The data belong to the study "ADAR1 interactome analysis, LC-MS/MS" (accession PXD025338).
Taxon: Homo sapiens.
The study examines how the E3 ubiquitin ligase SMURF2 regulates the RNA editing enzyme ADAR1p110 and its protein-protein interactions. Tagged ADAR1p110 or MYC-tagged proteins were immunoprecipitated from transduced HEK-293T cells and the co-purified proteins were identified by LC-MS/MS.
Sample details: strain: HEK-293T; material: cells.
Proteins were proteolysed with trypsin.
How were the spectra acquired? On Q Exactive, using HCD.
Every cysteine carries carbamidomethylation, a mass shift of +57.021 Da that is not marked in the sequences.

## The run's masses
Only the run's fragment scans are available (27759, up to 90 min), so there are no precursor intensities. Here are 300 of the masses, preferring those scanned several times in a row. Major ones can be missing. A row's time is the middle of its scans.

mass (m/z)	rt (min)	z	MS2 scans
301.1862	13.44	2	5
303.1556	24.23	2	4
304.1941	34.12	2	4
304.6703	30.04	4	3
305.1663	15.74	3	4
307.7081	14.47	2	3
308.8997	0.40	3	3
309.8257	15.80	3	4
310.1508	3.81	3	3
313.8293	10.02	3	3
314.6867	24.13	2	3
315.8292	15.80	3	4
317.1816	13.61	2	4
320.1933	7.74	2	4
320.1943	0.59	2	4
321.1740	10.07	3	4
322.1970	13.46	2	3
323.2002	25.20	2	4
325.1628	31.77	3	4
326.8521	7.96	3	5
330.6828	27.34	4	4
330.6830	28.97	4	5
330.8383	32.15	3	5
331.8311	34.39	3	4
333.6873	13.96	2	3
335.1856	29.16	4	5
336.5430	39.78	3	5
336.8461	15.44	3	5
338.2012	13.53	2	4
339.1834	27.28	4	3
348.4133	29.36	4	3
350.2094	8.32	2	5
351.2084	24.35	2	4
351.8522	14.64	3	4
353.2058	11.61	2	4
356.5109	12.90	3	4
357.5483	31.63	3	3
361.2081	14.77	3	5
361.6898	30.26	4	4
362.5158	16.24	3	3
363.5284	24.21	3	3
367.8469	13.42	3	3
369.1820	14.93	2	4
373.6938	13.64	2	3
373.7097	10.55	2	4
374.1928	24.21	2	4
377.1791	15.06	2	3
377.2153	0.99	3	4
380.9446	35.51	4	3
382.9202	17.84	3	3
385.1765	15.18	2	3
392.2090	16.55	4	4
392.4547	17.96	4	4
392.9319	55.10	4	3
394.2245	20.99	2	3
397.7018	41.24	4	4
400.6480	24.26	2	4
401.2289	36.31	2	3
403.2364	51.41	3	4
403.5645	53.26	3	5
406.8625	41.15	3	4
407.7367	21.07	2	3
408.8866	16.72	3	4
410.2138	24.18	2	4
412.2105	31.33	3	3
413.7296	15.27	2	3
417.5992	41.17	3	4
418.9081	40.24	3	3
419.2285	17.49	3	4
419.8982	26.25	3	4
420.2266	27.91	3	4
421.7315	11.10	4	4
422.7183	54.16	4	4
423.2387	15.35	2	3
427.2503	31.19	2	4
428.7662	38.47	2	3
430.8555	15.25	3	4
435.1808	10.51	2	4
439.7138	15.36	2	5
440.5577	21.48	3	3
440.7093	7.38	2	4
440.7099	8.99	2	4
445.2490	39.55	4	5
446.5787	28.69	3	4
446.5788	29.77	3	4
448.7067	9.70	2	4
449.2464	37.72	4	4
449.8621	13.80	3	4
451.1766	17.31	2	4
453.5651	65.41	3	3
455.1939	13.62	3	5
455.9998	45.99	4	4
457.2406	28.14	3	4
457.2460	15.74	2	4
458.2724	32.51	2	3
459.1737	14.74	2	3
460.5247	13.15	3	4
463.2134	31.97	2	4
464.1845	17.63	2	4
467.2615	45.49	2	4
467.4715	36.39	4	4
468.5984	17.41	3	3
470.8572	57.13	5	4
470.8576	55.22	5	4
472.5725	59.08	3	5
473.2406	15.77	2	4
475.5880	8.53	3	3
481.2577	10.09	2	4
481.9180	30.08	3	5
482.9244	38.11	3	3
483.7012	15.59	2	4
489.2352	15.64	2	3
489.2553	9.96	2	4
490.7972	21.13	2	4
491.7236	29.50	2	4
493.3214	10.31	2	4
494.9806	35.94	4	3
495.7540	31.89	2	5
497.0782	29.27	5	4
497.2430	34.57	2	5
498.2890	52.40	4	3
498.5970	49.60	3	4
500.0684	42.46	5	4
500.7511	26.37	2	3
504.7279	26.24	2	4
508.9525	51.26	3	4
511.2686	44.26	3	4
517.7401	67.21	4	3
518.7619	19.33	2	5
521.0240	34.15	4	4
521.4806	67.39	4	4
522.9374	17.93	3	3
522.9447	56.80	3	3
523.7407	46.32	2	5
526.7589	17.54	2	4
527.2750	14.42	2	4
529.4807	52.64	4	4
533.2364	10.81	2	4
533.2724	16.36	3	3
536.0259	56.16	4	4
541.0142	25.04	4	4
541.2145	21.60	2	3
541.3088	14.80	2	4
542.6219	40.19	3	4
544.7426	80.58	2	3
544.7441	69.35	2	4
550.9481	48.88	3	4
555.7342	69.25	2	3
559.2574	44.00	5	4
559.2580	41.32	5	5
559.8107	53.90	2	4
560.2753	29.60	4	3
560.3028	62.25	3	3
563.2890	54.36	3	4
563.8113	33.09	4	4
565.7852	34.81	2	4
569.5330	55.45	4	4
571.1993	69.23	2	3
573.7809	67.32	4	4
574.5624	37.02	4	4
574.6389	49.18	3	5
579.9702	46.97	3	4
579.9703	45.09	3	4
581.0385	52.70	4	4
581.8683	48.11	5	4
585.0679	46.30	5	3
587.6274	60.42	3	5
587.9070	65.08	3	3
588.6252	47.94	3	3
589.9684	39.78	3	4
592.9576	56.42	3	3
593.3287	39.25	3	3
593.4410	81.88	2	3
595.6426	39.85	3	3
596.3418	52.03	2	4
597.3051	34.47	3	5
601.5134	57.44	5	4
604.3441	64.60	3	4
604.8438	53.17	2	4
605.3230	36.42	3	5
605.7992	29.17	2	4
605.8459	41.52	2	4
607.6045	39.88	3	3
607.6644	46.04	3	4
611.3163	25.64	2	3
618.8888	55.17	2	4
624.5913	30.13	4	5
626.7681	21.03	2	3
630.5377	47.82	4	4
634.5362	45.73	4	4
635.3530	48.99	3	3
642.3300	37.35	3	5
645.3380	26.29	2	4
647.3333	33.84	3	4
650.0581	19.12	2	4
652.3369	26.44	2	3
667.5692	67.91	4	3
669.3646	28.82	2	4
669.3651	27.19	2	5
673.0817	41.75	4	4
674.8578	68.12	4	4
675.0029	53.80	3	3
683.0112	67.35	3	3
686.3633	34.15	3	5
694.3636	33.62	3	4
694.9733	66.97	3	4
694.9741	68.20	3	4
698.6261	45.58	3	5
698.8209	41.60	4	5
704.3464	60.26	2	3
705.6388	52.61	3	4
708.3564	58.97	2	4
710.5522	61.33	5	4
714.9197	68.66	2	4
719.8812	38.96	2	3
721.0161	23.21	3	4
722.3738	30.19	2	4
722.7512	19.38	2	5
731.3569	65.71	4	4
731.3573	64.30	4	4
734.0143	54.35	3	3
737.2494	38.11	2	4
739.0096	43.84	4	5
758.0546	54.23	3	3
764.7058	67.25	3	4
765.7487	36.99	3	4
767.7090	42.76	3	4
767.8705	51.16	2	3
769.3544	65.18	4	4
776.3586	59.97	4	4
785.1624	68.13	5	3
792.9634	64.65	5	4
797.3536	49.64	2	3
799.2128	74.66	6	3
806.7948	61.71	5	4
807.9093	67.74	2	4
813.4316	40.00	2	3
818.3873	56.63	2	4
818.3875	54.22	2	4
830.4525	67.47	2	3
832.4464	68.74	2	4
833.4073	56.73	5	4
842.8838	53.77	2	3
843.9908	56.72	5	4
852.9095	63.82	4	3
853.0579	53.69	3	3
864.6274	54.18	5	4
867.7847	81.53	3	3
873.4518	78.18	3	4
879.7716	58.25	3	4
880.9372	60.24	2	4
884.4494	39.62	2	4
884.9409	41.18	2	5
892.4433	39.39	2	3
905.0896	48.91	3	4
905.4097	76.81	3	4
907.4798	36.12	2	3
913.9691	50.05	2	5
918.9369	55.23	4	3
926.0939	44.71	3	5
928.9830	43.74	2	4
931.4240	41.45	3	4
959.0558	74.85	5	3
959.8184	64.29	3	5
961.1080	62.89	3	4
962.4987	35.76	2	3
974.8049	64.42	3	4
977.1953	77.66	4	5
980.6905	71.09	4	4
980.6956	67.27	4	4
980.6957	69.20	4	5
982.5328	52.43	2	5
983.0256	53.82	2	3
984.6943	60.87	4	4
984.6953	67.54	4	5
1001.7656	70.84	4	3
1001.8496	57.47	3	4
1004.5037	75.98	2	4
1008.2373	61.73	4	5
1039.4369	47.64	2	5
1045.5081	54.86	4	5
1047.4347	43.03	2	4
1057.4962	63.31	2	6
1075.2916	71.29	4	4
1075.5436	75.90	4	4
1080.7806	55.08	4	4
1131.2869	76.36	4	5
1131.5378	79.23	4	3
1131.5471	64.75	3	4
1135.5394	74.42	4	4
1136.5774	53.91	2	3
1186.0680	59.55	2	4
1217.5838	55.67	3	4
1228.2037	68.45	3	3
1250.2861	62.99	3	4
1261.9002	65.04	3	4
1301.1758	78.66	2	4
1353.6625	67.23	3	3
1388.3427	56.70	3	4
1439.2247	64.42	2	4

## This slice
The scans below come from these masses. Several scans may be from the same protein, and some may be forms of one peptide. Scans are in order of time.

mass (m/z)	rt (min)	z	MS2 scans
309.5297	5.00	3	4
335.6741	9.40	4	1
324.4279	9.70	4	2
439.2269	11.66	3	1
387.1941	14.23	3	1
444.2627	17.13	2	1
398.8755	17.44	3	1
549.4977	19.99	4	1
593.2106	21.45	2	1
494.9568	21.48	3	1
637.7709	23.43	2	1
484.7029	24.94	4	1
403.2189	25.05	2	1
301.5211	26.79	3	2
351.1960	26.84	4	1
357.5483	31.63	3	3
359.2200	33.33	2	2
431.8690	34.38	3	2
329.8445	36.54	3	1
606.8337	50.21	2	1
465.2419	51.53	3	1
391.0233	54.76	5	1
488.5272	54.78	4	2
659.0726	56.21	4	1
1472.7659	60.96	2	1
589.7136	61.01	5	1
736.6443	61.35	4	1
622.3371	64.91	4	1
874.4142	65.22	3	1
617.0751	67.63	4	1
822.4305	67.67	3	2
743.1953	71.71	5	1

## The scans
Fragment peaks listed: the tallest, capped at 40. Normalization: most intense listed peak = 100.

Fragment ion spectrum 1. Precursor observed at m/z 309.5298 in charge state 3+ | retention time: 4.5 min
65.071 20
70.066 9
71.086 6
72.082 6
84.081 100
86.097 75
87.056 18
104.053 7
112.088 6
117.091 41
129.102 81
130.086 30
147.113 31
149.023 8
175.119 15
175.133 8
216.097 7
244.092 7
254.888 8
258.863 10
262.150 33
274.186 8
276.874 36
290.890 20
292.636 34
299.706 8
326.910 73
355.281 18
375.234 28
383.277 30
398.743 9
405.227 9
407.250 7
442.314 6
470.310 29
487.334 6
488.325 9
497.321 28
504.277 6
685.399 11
Peak assignments: none made
Peptide call: unassigned

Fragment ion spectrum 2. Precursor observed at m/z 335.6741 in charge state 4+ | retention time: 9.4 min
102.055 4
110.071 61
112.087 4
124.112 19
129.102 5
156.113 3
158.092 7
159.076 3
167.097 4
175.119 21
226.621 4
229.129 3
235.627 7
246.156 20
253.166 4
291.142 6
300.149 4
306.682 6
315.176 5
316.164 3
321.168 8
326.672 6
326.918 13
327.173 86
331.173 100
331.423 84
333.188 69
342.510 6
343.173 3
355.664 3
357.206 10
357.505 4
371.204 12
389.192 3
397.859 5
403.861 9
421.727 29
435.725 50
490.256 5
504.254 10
Peak assignments:
prec-H2O 4+ 331.173
prec-NH3 4+ 331.423
y3 333.188
immonium H 110.071
b7 2+ 435.725
y1 175.119
y2 246.156
b6 2+ 371.204
b8 2+ 504.254
y1-NH3 158.092
y4 2+ 235.627
y5-H2O 2+ 291.142
b5 2+ 306.682
y3-H2O 315.176
y3 2+ 167.097
b2-NH3 253.166
immonium R-NH3 112.087
y9 3+ 357.505
immonium E 102.055
y5 2+ 300.149
y4-H2O 2+ 226.621
b10 3+ 389.192
int RGE 343.173
y3-NH3 316.164
y2-NH3 229.129
y6-H2O 2+ 355.664
int SA 159.076
Peptide call: LRGEREEHSAR
Confidence: 90%

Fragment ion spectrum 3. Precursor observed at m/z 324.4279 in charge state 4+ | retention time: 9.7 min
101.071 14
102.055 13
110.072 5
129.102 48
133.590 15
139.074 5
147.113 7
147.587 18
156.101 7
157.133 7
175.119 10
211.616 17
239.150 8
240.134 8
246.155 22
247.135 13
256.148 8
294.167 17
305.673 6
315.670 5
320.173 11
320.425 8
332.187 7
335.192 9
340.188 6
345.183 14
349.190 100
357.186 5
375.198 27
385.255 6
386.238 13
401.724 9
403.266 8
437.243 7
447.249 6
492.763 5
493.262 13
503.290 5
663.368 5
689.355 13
Peak assignments:
y3 375.198
y2 246.155
b2 2+ 147.587
b3 2+ 211.616
b2 294.167
y6 2+ 345.183
immonium Q 101.071
y6 689.355
immonium E 102.055
b4 2+ 247.135
b4 493.262
prec-NH3 4+ 320.173
y1 175.119
y7 2+ 401.724
prec-NH3 4+ isotope 320.425
b6 2+ 332.187
y8 2+ 437.243
y4 503.290
b6 663.368
y9-NH3 2+ 492.763
y3-H2O 357.186
b2-NH3 2+ 139.074
immonium H 110.072
Peptide call: RHQAIGEKEAR
Confidence: 90%

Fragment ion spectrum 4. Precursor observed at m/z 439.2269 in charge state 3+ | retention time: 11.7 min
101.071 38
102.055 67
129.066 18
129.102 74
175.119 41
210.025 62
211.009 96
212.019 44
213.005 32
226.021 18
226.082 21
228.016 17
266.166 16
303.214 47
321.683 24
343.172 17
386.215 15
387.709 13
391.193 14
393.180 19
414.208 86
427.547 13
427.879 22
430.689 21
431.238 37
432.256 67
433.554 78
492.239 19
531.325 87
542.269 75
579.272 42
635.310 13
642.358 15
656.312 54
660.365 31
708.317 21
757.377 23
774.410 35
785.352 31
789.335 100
Peak assignments:
y4 531.325
b4 414.208
prec-NH3 3+ 433.554
b5 542.269
immonium E 102.055
y3 432.256
b6 656.312
y2 303.214
y1 175.119
immonium Q 101.071
y6 774.410
b7 785.352
y5 660.365
y5-H2O 2+ 321.683
y6-NH3 757.377
b7 2+ 393.180
int GA 129.066
b3 343.172
y4 2+ 266.166
y5-H2O 642.358
a4 386.215
y6 2+ 387.709
Peptide call: REGAQNEVEKR
Confidence: 99%

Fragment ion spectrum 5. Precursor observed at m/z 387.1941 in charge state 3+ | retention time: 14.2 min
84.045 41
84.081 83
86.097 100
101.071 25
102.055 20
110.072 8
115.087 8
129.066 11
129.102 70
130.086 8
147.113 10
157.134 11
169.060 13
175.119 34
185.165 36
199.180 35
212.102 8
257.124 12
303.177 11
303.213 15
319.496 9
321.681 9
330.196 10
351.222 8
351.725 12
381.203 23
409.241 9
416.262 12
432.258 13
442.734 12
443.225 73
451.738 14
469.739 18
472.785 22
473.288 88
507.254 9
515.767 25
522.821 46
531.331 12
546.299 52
Compared with scan 4, this peptide measures about 156.10 Da lighter. Recurring here: scan 4's y1, y2 and y3.
Peak assignments:
immonium K-NH3 84.081
y7-NH3 2+ 443.225
immonium E-H2O 84.045
y1 175.119
y9 2+ 515.767
immonium Q 101.071
a1 102.055
y2 303.213
y7 2+ 451.738
y3 432.258
b2-H2O 169.060
y7-H2O 2+ 442.734
int GAQ 257.124
y9-NH3 2+ 507.254
y5-H2O 2+ 321.681
Peptide call: EGAQNEVEKR
Confidence: 99%

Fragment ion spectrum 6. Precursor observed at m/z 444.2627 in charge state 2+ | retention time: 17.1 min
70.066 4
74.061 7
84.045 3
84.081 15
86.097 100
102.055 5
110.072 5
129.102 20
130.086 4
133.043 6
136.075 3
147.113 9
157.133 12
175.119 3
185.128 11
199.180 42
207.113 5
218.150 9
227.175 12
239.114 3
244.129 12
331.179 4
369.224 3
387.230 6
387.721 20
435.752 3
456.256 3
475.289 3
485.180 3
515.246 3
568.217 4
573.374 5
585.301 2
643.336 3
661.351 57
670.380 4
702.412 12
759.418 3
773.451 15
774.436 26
Peak assignments:
immonium L/I 86.097
y6 661.351
a2 199.180
y7 774.436
y1-H2O 129.102
y7 2+ 387.721
immonium K-NH3 84.081
b2 227.175
y2 218.150
y1 147.113
immonium E 102.055
b6 670.380
y1-NH3 130.086
y6 2+ 331.179
y4 475.289
prec-NH3 2+ 435.752
immonium E-H2O 84.045
y6-H2O 643.336
Peptide call: ILGEKEAK
Confidence: 99%

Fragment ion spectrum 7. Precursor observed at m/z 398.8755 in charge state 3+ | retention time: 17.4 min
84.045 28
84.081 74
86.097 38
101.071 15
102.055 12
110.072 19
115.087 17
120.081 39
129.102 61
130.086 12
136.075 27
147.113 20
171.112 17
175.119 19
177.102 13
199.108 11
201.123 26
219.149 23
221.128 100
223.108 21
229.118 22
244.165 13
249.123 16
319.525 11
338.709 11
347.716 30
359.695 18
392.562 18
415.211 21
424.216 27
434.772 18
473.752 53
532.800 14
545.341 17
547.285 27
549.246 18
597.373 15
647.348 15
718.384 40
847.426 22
Peak assignments:
a2 221.128
immonium K-NH3 84.081
y1-H2O 129.102
y9 2+ 473.752
y7 718.384
immonium F 120.081
immonium E-H2O 84.045
y10 2+ 547.285
b8 2+ 424.216
int VE-CO 201.123
int VE 229.118
b8 847.426
y4-NH3 2+ 223.108
b8-H2O 2+ 415.211
y1 147.113
y7 2+ 359.695
b2 249.123
y6 647.348
immonium E 102.055
y1-NH3 130.086
Peptide call: TFVEAGKNNSK
Confidence: 99%

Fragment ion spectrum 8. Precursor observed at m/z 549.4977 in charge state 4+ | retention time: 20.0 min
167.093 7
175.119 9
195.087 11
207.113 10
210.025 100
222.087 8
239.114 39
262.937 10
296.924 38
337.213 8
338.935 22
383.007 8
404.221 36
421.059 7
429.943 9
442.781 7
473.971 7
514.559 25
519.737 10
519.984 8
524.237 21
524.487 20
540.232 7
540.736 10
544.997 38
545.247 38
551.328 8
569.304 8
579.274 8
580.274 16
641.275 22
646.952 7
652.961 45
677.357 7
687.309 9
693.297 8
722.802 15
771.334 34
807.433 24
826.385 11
Peak assignments:
y16 3+ 652.961
b2 239.114
prec-NH3 4+ 545.247
prec-H2O 4+ 544.997
y12 2+ 771.334
y12 3+ 514.559
y10 2+ 641.275
y17 4+ 524.237
y17 4+ isotope 524.487
y11 2+ 722.802
y6 826.385
y1 175.119
y4 551.328
Peptide call: THTGEKPYACSHCDKTFR
Confidence: 90%

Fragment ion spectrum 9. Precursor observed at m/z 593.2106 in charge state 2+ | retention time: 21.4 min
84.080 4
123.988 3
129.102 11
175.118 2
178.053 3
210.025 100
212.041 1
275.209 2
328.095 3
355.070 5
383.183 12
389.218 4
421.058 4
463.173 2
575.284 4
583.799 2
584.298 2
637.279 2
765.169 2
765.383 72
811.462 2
Peak assignments: none made
Peptide call: unassigned

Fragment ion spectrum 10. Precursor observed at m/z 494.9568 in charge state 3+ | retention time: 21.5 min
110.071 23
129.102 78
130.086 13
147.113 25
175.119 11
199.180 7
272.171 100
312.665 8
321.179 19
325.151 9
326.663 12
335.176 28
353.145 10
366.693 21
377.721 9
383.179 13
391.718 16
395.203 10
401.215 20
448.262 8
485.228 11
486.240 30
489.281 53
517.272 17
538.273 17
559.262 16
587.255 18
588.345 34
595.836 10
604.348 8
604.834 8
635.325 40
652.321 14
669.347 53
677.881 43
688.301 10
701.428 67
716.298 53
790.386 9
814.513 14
Peak assignments:
y1-H2O 129.102
y6 701.428
prec-NH3 3+ 489.281
b5 669.347
y11 2+ 677.881
y5 588.345
b5 2+ 335.176
y1 147.113
immonium H 110.071
b6 2+ 391.718
y7 814.513
b5-NH3 652.321
y1-NH3 130.086
b5-NH3 2+ 326.663
b7 2+ 448.262
y10 2+ 604.348
b10 2+ 604.834
Peptide call: KFQQHILGQQKK
Confidence: 99%

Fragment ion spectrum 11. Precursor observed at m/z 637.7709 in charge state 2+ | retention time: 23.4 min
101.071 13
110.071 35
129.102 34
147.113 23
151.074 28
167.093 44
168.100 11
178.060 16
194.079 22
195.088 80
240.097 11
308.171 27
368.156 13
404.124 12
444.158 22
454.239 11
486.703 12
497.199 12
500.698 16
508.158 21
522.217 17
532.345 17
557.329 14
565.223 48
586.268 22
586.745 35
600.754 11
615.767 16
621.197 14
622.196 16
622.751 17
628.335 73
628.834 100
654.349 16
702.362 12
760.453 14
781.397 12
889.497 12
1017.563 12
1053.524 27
Peak assignments:
b2 195.088
a2 167.093
immonium H 110.071
y1-H2O 129.102
b3 308.171
y1 147.113
y6-NH3 654.349
y5 557.329
y10-NH3 2+ 600.754
Peptide call: GHLENNPALEK with an iron(III) ion in place of three protons (+52.911 Da); the site is not settled
Confidence: 40%

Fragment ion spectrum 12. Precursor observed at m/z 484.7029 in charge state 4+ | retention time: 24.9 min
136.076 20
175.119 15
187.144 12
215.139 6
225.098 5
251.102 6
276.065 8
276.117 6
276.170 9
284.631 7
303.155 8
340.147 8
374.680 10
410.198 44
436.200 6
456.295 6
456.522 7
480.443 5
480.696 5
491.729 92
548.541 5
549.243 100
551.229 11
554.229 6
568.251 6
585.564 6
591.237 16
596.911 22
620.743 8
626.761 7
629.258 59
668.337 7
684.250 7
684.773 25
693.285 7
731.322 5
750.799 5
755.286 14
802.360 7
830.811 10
Peak assignments:
y8 2+ 549.243
y7 2+ 491.729
y9 2+ 629.258
y6 2+ 410.198
y10-NH3 2+ 684.773
y13 3+ 596.911
immonium Y 136.076
y1 175.119
b4 551.229
y5 2+ 374.680
y12 2+ 830.811
b2 276.170
int CD 276.065
y9-NH3 2+ 620.743
b5 2+ 340.147
y10 2+ 693.285
y6-NH3 802.360
b3 436.200
b4 2+ 276.117
y11 2+ 750.799
y5-NH3 731.322
prec-NH3 4+ isotope 480.696
prec-NH3 4+ 480.443
Peptide call: FKCDQCDYACRQER
Confidence: 99%

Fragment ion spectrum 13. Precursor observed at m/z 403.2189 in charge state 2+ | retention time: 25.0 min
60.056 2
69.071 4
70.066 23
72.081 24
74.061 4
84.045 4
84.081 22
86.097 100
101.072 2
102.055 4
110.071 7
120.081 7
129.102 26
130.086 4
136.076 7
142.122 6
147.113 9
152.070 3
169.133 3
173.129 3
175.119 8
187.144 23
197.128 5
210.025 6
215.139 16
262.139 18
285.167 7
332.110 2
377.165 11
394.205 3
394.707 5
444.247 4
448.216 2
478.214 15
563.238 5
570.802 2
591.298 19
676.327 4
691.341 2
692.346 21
Peak assignments:
immonium L/I 86.097
y1-H2O 129.102
a2 187.144
immonium K-NH3 84.081
y6 692.346
y5 591.298
y2 262.139
b2 215.139
y1 147.113
b2-H2O 197.128
prec-NH3 2+ 394.707
immonium T 74.061
immonium E-H2O 84.045
immonium E 102.055
y1-NH3 130.086
Peptide call: LTSELDK
Confidence: 90%

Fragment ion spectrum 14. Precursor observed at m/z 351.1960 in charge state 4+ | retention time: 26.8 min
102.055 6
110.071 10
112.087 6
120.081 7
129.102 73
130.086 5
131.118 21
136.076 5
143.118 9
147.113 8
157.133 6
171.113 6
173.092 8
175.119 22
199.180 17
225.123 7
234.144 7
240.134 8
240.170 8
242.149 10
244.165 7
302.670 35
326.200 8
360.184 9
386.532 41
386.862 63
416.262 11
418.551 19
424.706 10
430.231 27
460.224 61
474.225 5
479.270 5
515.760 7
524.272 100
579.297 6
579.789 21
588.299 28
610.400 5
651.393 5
Peak assignments:
y8 2+ 524.272
y7 2+ 460.224
y4 2+ 302.670
y9 2+ 588.299
y10 3+ 430.231
y1 175.119
y9-NH3 2+ 579.789
a2 199.180
int LQ 242.149
y6 2+ 424.706
y5 2+ 360.184
y8-NH3 2+ 515.760
immonium R-NH3 112.087
y9-H2O 2+ 579.297
immonium E 102.055
y3-NH3 474.225
Peptide call: ILQKAEDLCRR
Confidence: 99%

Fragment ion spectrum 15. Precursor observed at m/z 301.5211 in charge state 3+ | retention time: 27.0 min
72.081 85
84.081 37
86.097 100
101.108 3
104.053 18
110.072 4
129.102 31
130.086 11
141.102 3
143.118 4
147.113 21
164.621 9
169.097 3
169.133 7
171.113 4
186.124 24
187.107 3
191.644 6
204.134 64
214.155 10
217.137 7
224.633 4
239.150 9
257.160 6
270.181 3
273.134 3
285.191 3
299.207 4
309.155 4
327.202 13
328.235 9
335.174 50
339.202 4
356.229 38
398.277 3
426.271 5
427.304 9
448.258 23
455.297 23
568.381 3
Peak assignments:
immonium L/I 86.097
immonium V 72.081
y2 204.134
y3 335.174
b4 356.229
immonium K-NH3 84.081
y1-H2O 129.102
b2 186.124
y4 448.258
b5 455.297
y1 147.113
immonium M 104.053
y1-NH3 130.086
a4 328.235
b3-H2O 239.150
a5 427.304
b3 257.160
int AV 171.113
b4-NH3 339.202
y4 2+ 224.633
int AV-CO 143.118
int KAV 299.207
y2-NH3 187.107
int KAVV 398.277
int AVV 270.181
b2-NH3 169.097
b6 568.381
immonium K 101.108
Peptide call: GKAVVLMGK
Confidence: 99%

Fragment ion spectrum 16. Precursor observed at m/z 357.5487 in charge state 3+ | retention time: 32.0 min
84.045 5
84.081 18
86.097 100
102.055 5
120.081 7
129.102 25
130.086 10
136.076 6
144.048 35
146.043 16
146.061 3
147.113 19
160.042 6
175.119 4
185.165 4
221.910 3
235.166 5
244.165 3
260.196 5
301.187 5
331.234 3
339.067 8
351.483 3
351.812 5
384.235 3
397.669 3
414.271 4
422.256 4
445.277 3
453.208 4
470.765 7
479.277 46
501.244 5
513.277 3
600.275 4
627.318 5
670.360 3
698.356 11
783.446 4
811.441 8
Peak assignments:
immonium L/I 86.097
y8 2+ 479.277
y1-H2O 129.102
y1 147.113
immonium K-NH3 84.081
y1-NH3 130.086
b7 811.441
y8-NH3 2+ 470.765
immonium E 102.055
immonium E-H2O 84.045
y2 260.196
y7 2+ 422.256
a7 783.446
y4 445.277
y3 331.234
b3 384.235
int NRIE 513.277
Peptide call: LNRIENALK
Confidence: 99%

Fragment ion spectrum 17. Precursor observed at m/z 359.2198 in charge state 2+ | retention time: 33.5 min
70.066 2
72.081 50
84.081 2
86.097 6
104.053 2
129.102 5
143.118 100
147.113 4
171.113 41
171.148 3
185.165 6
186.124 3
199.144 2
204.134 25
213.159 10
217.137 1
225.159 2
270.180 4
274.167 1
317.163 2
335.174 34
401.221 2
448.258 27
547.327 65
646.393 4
Compared with scan 15, this peptide measures about 185.12 Da lighter. The peaks in common include that scan's y1, y2, y3 and y4. Shifted by that mass: that scan's b4 to 171.113 (b2 here), b5 to 270.180 (b3 here).
Peak assignments:
a2 143.118
y5 547.327
immonium V 72.081
b2 171.113
y3 335.174
y4 448.258
y2 204.134
int VL 213.159
int VL-CO 185.165
immonium L/I 86.097
y1-H2O 129.102
b3 270.180
y1 147.113
y6 646.393
y2-H2O 186.124
int VV-CO 171.148
immonium K-NH3 84.081
int VV 199.144
int VLMG 401.221
immonium M 104.053
y3-H2O 317.163
y5 2+ 274.167
Peptide call: AVVLMGK
Confidence: 99%

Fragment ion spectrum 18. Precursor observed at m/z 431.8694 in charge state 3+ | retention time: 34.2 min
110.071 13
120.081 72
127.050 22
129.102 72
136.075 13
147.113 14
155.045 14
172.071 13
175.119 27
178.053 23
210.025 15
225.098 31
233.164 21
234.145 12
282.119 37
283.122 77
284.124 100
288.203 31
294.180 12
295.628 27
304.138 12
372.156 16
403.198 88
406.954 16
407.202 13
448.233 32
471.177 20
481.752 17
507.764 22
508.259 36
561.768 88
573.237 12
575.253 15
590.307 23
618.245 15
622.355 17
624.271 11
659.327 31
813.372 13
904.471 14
Peak assignments:
y8 2+ 561.768
immonium F 120.081
y3 448.233
y5 659.327
y2 288.203
y1 175.119
b4-NH3 471.177
y7 2+ 481.752
b5-NH3 618.245
b2-NH3 155.045
b2 172.071
Peptide call: GNCRFPNCLR
Confidence: 99%

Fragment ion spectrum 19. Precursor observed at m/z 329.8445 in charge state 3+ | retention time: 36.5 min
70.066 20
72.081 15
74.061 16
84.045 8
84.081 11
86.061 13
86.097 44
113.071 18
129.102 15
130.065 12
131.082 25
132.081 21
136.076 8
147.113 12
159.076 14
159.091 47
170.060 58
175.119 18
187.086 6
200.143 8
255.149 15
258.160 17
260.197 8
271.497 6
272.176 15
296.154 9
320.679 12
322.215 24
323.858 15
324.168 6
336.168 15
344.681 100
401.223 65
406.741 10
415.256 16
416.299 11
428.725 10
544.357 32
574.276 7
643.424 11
Peak assignments:
y5 2+ 344.681
y6 2+ 401.223
immonium W 159.091
immonium L/I 86.097
immonium P 70.066
y1 175.119
a2 272.176
y5-NH3 2+ 336.168
y4 2+ 296.154
immonium E-H2O 84.045
y4-NH3 574.276
prec-NH3 3+ 324.168
Peptide call: WLPMRER
Confidence: 98%

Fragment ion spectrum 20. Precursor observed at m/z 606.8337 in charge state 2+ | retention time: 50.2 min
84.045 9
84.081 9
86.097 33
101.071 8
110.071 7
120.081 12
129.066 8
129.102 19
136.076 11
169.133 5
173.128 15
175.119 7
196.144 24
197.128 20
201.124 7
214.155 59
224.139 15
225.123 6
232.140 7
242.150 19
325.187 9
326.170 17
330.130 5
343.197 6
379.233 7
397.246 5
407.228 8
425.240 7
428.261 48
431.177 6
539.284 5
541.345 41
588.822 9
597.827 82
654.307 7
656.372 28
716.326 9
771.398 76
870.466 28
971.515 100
Peak assignments: none made
Peptide call: no reliable match

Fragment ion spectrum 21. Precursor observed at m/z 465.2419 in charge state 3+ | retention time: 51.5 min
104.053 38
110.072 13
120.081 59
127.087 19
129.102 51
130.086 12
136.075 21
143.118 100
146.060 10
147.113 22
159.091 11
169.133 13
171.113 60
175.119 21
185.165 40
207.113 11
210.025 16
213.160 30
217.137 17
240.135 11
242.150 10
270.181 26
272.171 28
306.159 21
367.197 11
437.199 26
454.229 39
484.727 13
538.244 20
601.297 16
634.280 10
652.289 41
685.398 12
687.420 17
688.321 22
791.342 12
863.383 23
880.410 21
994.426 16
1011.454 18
Relative to scan 17, the neutral mass is about 676.28 Da heavier. Shared peaks include scan 17's b2 and b3. Moved by the same mass: that scan's y2 to 880.410 (y7 here), y3 to 1011.454 (y8 here).
Peak assignments:
a2 143.118
b2 171.113
y5 652.289
int VL-CO 185.165
immonium M 104.053
int VL 213.160
b3 270.181
y3 437.199
y7-NH3 863.383
y2 306.159
y1 175.119
y7 880.410
y4 538.244
y8 1011.454
y8-NH3 994.426
b11-H2O 2+ 601.297
y5-H2O 634.280
Peptide call: AVVLMGK[Carbamyl]NTMMR
Confidence: 90%

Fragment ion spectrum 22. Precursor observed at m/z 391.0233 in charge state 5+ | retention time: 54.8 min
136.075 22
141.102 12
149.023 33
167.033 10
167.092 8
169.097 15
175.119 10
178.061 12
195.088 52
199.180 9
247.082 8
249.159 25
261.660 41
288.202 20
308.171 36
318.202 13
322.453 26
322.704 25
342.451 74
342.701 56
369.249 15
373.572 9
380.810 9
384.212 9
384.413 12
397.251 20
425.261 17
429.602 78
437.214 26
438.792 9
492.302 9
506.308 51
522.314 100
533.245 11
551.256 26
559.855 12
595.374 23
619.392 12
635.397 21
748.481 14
Peak assignments:
y4 522.314
y11 3+ 429.602
b2 195.088
y4 2+ 261.660
b3 308.171
b4 437.214
b5 551.256
y10 2+ 595.374
y5 635.397
y10 3+ 397.251
y2 288.202
y3 425.261
int PA 169.097
y6 748.481
y5 2+ 318.202
int PA-CO 141.102
y9 2+ 559.855
b5-H2O 533.245
y1 175.119
y7 2+ 438.792
y9 3+ 373.572
a2 167.092
Peptide call: GHLENNPALEKLLPHIR
Confidence: 99%

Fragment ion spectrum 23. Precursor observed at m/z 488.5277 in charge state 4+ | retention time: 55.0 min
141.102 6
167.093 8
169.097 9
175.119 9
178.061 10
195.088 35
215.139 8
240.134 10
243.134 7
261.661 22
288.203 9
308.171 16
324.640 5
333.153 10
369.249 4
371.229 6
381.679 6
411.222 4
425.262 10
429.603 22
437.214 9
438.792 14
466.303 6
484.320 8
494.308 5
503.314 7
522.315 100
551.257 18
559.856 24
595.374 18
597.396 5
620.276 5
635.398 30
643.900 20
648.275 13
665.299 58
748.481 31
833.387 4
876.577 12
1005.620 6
Same neutral mass as scan 22, in a different charge state and at about the same time. The peaks in common include that scan's y4, y4 2+, y5, y6, y7 2+, y9 2+, y10 2+ and y11 3+.
Peak assignments:
y4 522.315
b6 665.299
b2 195.088
y6 748.481
y5 635.398
y9 2+ 559.856
y11 3+ 429.603
y4 2+ 261.661
y11 2+ 643.900
b5 551.257
y10 2+ 595.374
b3 308.171
y7 2+ 438.792
b6-NH3 648.275
y7 876.577
y3 425.262
b6 2+ 333.153
b4 437.214
y1 175.119
int PA 169.097
y2 288.203
a2 167.093
int LE-CO 215.139
y8 2+ 503.314
int LE 243.134
int LEK 371.229
int PA-CO 141.102
b7 2+ 381.679
y8 1005.620
y8-H2O 2+ 494.308
b6-NH3 2+ 324.640
int PALE 411.222
b8 833.387
Peptide call: GHLENNPALEKLLPHIR
Confidence: 99%

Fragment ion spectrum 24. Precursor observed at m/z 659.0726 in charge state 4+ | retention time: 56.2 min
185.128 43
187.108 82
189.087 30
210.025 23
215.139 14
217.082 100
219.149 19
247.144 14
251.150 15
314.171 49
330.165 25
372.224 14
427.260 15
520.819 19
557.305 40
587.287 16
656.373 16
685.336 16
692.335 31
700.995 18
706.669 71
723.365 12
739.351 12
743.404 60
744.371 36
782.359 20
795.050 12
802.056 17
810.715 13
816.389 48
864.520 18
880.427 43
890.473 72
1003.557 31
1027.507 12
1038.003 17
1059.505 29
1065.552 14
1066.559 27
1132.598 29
Peak assignments: none made
Peptide call: none found

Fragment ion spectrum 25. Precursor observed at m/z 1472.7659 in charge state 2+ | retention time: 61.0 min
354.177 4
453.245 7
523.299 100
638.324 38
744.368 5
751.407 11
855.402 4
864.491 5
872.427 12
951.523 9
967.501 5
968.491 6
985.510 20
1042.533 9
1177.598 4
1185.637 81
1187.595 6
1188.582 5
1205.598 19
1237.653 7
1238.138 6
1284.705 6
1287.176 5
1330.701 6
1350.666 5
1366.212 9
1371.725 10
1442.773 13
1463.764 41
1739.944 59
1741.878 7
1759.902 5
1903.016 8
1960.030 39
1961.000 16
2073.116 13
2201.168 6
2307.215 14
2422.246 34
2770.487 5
Peak assignments:
y4 523.299
y10 1185.637
y16 1739.944
prec-H2O 2+ 1463.764
y18 1960.030
y5 638.324
b23 2422.246
b9 985.510
b11 1205.598
b22 2307.215
y13 1442.773
y19 2073.116
b8 872.427
y6 751.407
y12 1371.725
b10 1042.533
y25 2+ 1366.212
y8 951.523
y17 1903.016
y22 2+ 1237.653
b5-H2O 453.245
b17-H2O 1741.878
b9-NH3 968.491
y24 2+ 1330.701
y20 2201.168
y11 1284.705
b11-H2O 1187.595
b17 1759.902
b7 744.368
y7 864.491
b9-H2O 967.501
y23 2+ 1287.176
b4-H2O 354.177
b8-NH3 855.402
a11 1177.598
Peptide call: NVASVCLQIGYPTVASVPHSIIN[Deamidated]GYKR
Confidence: 85%

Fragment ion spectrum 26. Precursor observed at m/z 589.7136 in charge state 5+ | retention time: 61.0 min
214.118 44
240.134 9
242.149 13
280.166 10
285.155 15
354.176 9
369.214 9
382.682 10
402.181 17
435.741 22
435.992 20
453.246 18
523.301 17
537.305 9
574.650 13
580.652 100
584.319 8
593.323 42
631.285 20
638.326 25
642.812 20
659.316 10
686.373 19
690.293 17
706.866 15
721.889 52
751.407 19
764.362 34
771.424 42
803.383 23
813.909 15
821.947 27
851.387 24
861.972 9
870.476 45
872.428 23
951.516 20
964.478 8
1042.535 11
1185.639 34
The same neutral mass as scan 25, at another charge and at about the same time. Shared peaks include scan 25's b8, b10, y4, y5, y6, y8 and y10.
Peak assignments:
y16 3+ 580.652
y13 2+ 721.889
y16 2+ 870.476
b2 214.118
y10 2+ 593.323
y14 2+ 771.424
y10 1185.639
y15 2+ 821.947
y5 638.326
b8 872.428
y8 951.516
b6 631.285
y6 751.407
y12 2+ 686.373
b5-H2O 453.246
int CLQ 402.181
y4 523.301
b3 285.155
int LQ 242.149
b10 1042.535
b4-H2O 354.176
int PTVA 369.214
y10-H2O 2+ 584.319
Peptide call: NVASVCLQIGYPTVASVPHSIIN[Deamidated]GYKR
Confidence: 99%

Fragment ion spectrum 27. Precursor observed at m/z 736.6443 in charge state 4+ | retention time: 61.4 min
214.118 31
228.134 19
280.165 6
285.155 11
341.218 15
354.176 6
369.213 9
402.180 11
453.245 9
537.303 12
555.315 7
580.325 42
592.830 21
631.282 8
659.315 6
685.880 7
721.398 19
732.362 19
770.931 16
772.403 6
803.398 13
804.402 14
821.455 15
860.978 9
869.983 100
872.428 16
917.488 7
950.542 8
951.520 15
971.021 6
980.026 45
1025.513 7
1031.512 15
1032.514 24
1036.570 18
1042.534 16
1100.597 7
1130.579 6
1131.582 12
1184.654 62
Against scan 25, this peptide measures about 0.97 Da lighter. Recurring here: scan 25's b8 and b10. Shifted by that mass: scan 25's y8 to 950.542, y10 to 1184.654.
Peak assignments:
y16 2+ 869.983
y10 1184.654
y18 2+ 980.026
y16 3+ 580.325
b2 214.118
b20-NH3 2+ 1032.514
y10 2+ 592.830
y13 2+ 721.398
int IN 228.134
y19 2+ 1036.570
y14 2+ 770.931
b8 872.428
b10 1042.534
y17 2+ 951.520
y15 2+ 821.455
int IIN 341.218
b3 285.155
int CLQ 402.180
y16-H2O 2+ 860.978
b5-H2O 453.245
int PTVA 369.213
b6 631.282
y8 950.542
int PTVASV 555.315
y20 2+ 1100.597
b10-NH3 1025.513
y12 2+ 685.880
y18-H2O 2+ 971.021
b4-H2O 354.176
Peptide call: NVASVCLQIGYPTVASVPHSIINGYKR
Confidence: 99%

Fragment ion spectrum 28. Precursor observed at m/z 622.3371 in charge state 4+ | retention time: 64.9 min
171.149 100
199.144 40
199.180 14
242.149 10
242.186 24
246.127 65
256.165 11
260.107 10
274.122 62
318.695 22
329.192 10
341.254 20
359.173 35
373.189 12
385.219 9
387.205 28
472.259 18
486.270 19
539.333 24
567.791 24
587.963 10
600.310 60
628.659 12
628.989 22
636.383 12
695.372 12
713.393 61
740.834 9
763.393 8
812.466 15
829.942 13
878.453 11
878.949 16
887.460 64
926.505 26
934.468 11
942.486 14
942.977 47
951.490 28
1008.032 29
Peak assignments:
a2 171.149
int CL-CO 246.127
b16 2+ 887.460
int CL 274.122
b6 713.393
y5 600.310
y17-NH3 2+ 942.977
b2 199.144
b3 359.173
y18 2+ 1008.032
y17 2+ 951.490
int CLI 387.205
y8 926.505
y4 486.270
b4 472.259
b16-NH3 2+ 878.949
y7 812.466
y17-H2O 2+ 942.486
y15 2+ 829.942
int VCL 373.189
b16-H2O 2+ 878.453
int IQ 242.149
int VC 260.107
y3 385.219
y20 3+ 763.393
Peptide call: VVCLIQN[Deamidated]GSFKEALNVINTHTK
Confidence: 85%

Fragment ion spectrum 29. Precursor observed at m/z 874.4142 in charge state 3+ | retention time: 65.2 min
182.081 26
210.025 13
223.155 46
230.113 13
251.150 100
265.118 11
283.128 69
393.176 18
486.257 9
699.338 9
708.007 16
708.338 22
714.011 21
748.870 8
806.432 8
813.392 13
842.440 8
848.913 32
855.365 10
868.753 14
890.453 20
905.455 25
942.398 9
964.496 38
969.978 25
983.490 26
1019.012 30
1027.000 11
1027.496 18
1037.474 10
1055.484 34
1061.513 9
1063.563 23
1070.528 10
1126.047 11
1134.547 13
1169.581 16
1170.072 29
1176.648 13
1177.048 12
Peak assignments:
b2 251.150
y2 283.128
a2 223.155
b10 1055.484
b16 2+ 848.913
b23 2+ 1170.072
y1 182.081
b17 2+ 905.455
b18 2+ 969.978
b19 2+ isotope 1027.496
y4-H2O 393.176
b15 2+ 813.392
b22 2+ 1134.547
int GAT 230.113
y23-H2O 2+ 1177.048
b19 2+ 1027.000
y2-H2O 265.118
b8 855.365
b10-H2O 1037.474
b9 942.398
b13 2+ 699.338
b20-H2O 2+ 1061.513
b14 2+ 748.870
Peptide call: HLPSSDSMSLKVDVEALENSAGATY
Confidence: 99%

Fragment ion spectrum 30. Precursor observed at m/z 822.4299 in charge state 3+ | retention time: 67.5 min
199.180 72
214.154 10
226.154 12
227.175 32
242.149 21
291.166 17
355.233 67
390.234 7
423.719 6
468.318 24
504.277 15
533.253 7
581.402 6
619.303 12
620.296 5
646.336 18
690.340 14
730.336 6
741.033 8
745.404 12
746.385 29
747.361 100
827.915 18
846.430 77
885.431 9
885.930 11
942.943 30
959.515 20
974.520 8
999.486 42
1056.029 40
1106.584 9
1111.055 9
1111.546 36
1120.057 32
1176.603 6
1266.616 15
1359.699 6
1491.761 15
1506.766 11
Peak assignments:
y8 747.361
y9 846.430
a2 199.180
b3 355.233
y18 2+ 999.486
y19 2+ 1056.029
y20-NH3 2+ 1111.546
b2 227.175
y20 2+ 1120.057
y17 2+ 942.943
y14 2+ 746.385
b4 468.318
int IQ 242.149
y10 959.515
int PKCFI 646.336
y15 2+ 827.915
y3 291.166
y14 1491.761
y12 1266.616
y5 504.277
y7 690.340
y6 619.303
int PK 226.154
int PKCFIV 745.404
y16 2+ isotope 885.930
b12 1506.766
int IQ-CO 214.154
y11 1106.584
y16 2+ 885.431
y20-H2O 2+ 1111.055
b8 974.520
int PKCF 533.253
y4 390.234
b5 581.402
y21 2+ 1176.603
y8-NH3 730.336
y9 2+ 423.719
b11 1359.699
Peptide call: IIQLLDDYPKCFIVGADNVGSK
Confidence: 99%

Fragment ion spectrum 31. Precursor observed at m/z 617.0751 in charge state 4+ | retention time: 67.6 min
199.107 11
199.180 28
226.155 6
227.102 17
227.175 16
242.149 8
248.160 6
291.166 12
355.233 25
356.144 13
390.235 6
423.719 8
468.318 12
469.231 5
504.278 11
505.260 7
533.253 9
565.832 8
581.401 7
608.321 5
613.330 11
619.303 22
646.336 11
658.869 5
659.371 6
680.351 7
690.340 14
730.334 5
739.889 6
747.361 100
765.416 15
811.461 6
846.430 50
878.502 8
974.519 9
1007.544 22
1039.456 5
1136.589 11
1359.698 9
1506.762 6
Same neutral mass as scan 30, in a different charge state and at about the same time. Recurring here: scan 30's y3, y4, y5, y6, y7, y8, y9 and y9 2+.
Peak assignments:
y8 747.361
y9 846.430
a2 199.180
b3 355.233
y6 619.303
b2 227.175
y7 690.340
b4 468.318
y3 291.166
y5 504.278
int PKCFI 646.336
b8 974.519
b11 1359.698
int PKCF 533.253
y9 2+ 423.719
int IQ 242.149
b11 2+ 680.351
b5 581.401
y4 390.235
int PK 226.155
b12 1506.762
b7 811.461
y8-NH3 730.334
Peptide call: IIQLLDDYPKCFIVGADNVGSK
Confidence: 99%

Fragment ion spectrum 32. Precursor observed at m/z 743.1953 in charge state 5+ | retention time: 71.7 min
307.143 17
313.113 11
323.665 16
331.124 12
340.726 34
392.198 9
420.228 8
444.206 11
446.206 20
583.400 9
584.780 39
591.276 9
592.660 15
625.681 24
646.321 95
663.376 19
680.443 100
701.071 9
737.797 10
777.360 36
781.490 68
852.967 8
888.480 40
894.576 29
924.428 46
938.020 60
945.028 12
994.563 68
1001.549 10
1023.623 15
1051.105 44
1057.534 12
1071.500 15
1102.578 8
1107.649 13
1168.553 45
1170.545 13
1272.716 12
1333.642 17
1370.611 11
Peak assignments:
y5 646.321
b18 2+ 994.563
b17 2+ 938.020
y7 924.428
y9 1168.553
b19 2+ 1051.105
b16 2+ 888.480
y9 2+ 584.780
y6 777.360
b17 3+ 625.681
b18 3+ 663.376
y2 307.143
y5 2+ 323.665
y8 1071.500
b16 3+ 592.660
b20 2+ 1107.649
int QSD 331.124
int QSD-H2O 313.113
int LQSD 444.206
y11 1370.611
int PFF 392.198
b19 3+ 701.071
y3 420.228
b15 2+ 852.967
Peptide call: VLKNHELSGLNKEELAVLLLQSDPFFMPEICK
Confidence: 90%

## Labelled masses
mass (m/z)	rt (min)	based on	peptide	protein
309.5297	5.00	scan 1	unassigned	-
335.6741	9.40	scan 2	LRGEREEHSAR	TAOK2
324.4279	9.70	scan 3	RHQAIGEKEAR	TAOK2
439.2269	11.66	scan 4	REGAQNEVEKR	AFG2A
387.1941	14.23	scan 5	EGAQNEVEKR	AFG2A
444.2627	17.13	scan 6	ILGEKEAK	TRIM21
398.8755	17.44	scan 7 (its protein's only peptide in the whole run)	TFVEAGKNNSK	BCCIP (rests on one peptide)
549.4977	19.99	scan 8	THTGEKPYACSHCDKTFR	CTCF
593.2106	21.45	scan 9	unassigned	-
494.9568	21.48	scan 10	KFQQHILGQQKK	TAOK2
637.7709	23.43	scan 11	GHLENNPALEK with an iron(III) ion in place of three protons (+52.911 Da); the site is not settled (only a guess)	RPLP0 (or a close relative), if the peptide is right
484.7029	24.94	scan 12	FKCDQCDYACRQER	CTCF
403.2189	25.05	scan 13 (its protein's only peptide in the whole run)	LTSELDK	CDC42BPA (rests on one peptide)
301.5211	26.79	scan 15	GKAVVLMGK	RPLP0
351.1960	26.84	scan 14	ILQKAEDLCRR	SRP72
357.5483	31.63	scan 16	LNRIENALK	SRP72
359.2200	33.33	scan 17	AVVLMGK	RPLP0
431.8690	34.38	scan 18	GNCRFPNCLR	ZC3HAV1
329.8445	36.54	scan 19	WLPMRER	SRP72
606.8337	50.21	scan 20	unassigned	-
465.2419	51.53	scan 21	AVVLMGK[Carbamyl]NTMMR	RPLP0
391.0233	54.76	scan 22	GHLENNPALEKLLPHIR	RPLP0
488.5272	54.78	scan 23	GHLENNPALEKLLPHIR	RPLP0
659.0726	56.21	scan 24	unassigned	-
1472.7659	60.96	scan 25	NVASVCLQIGYPTVASVPHSIIN[Deamidated]GYKR	RPLP0
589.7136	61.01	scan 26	NVASVCLQIGYPTVASVPHSIIN[Deamidated]GYKR	RPLP0
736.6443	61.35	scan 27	NVASVCLQIGYPTVASVPHSIINGYKR	RPLP0
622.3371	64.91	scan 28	VVCLIQN[Deamidated]GSFKEALNVINTHTK	SRP72
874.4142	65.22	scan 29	HLPSSDSMSLKVDVEALENSAGATY	SRP72
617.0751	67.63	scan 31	IIQLLDDYPKCFIVGADNVGSK	RPLP0 (or a close relative)
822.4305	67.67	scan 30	IIQLLDDYPKCFIVGADNVGSK	RPLP0 (or a close relative)
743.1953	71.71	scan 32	VLKNHELSGLNKEELAVLLLQSDPFFMPEICK	ZC3HAV1

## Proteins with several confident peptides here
- Scans 2, 3 and 10: 3 peptides of Serine/threonine-protein kinase TAO2 (TAOK2, Q9UL54). These scans cover residues 513-523, 545-555 and 563-574 of its 1235 residues.
- Scans 4 and 5: 2 peptides of ATPase family gene 2 protein homolog A (AFG2A, Q8NB90). These scans cover residues 462-472 of its 893 residues.
- Scans 8 and 12: 2 peptides of Transcriptional repressor CTCF (CTCF, P49711). These scans cover residues 495-508 and 516-533 of its 727 residues.
- Scans 14, 16, 19, 28 and 29: 5 peptides of Signal recognition particle subunit SRP72 (SRP72, O76094). These scans cover residues 52-73, 91-99, 198-208, 505-529 and 577-583 of its 671 residues.
- Scans 15, 17, 21, 22, 23, 25, 26, 27, 30 and 31: 6 peptides of Large ribosomal subunit protein uL10 (RPLP0, P05388). These scans cover residues 17-38, 49-62, 67-83 and 221-247 of its 317 residues. 1 of the peptides could also come from a close relative. Scan 11 may belong here too.
- Scans 18 and 32: 2 peptides of Zinc finger CCCH-type antiviral protein 1 (ZC3HAV1, Q7Z2W4). These scans cover residues 120-151 and 180-189 of its 902 residues.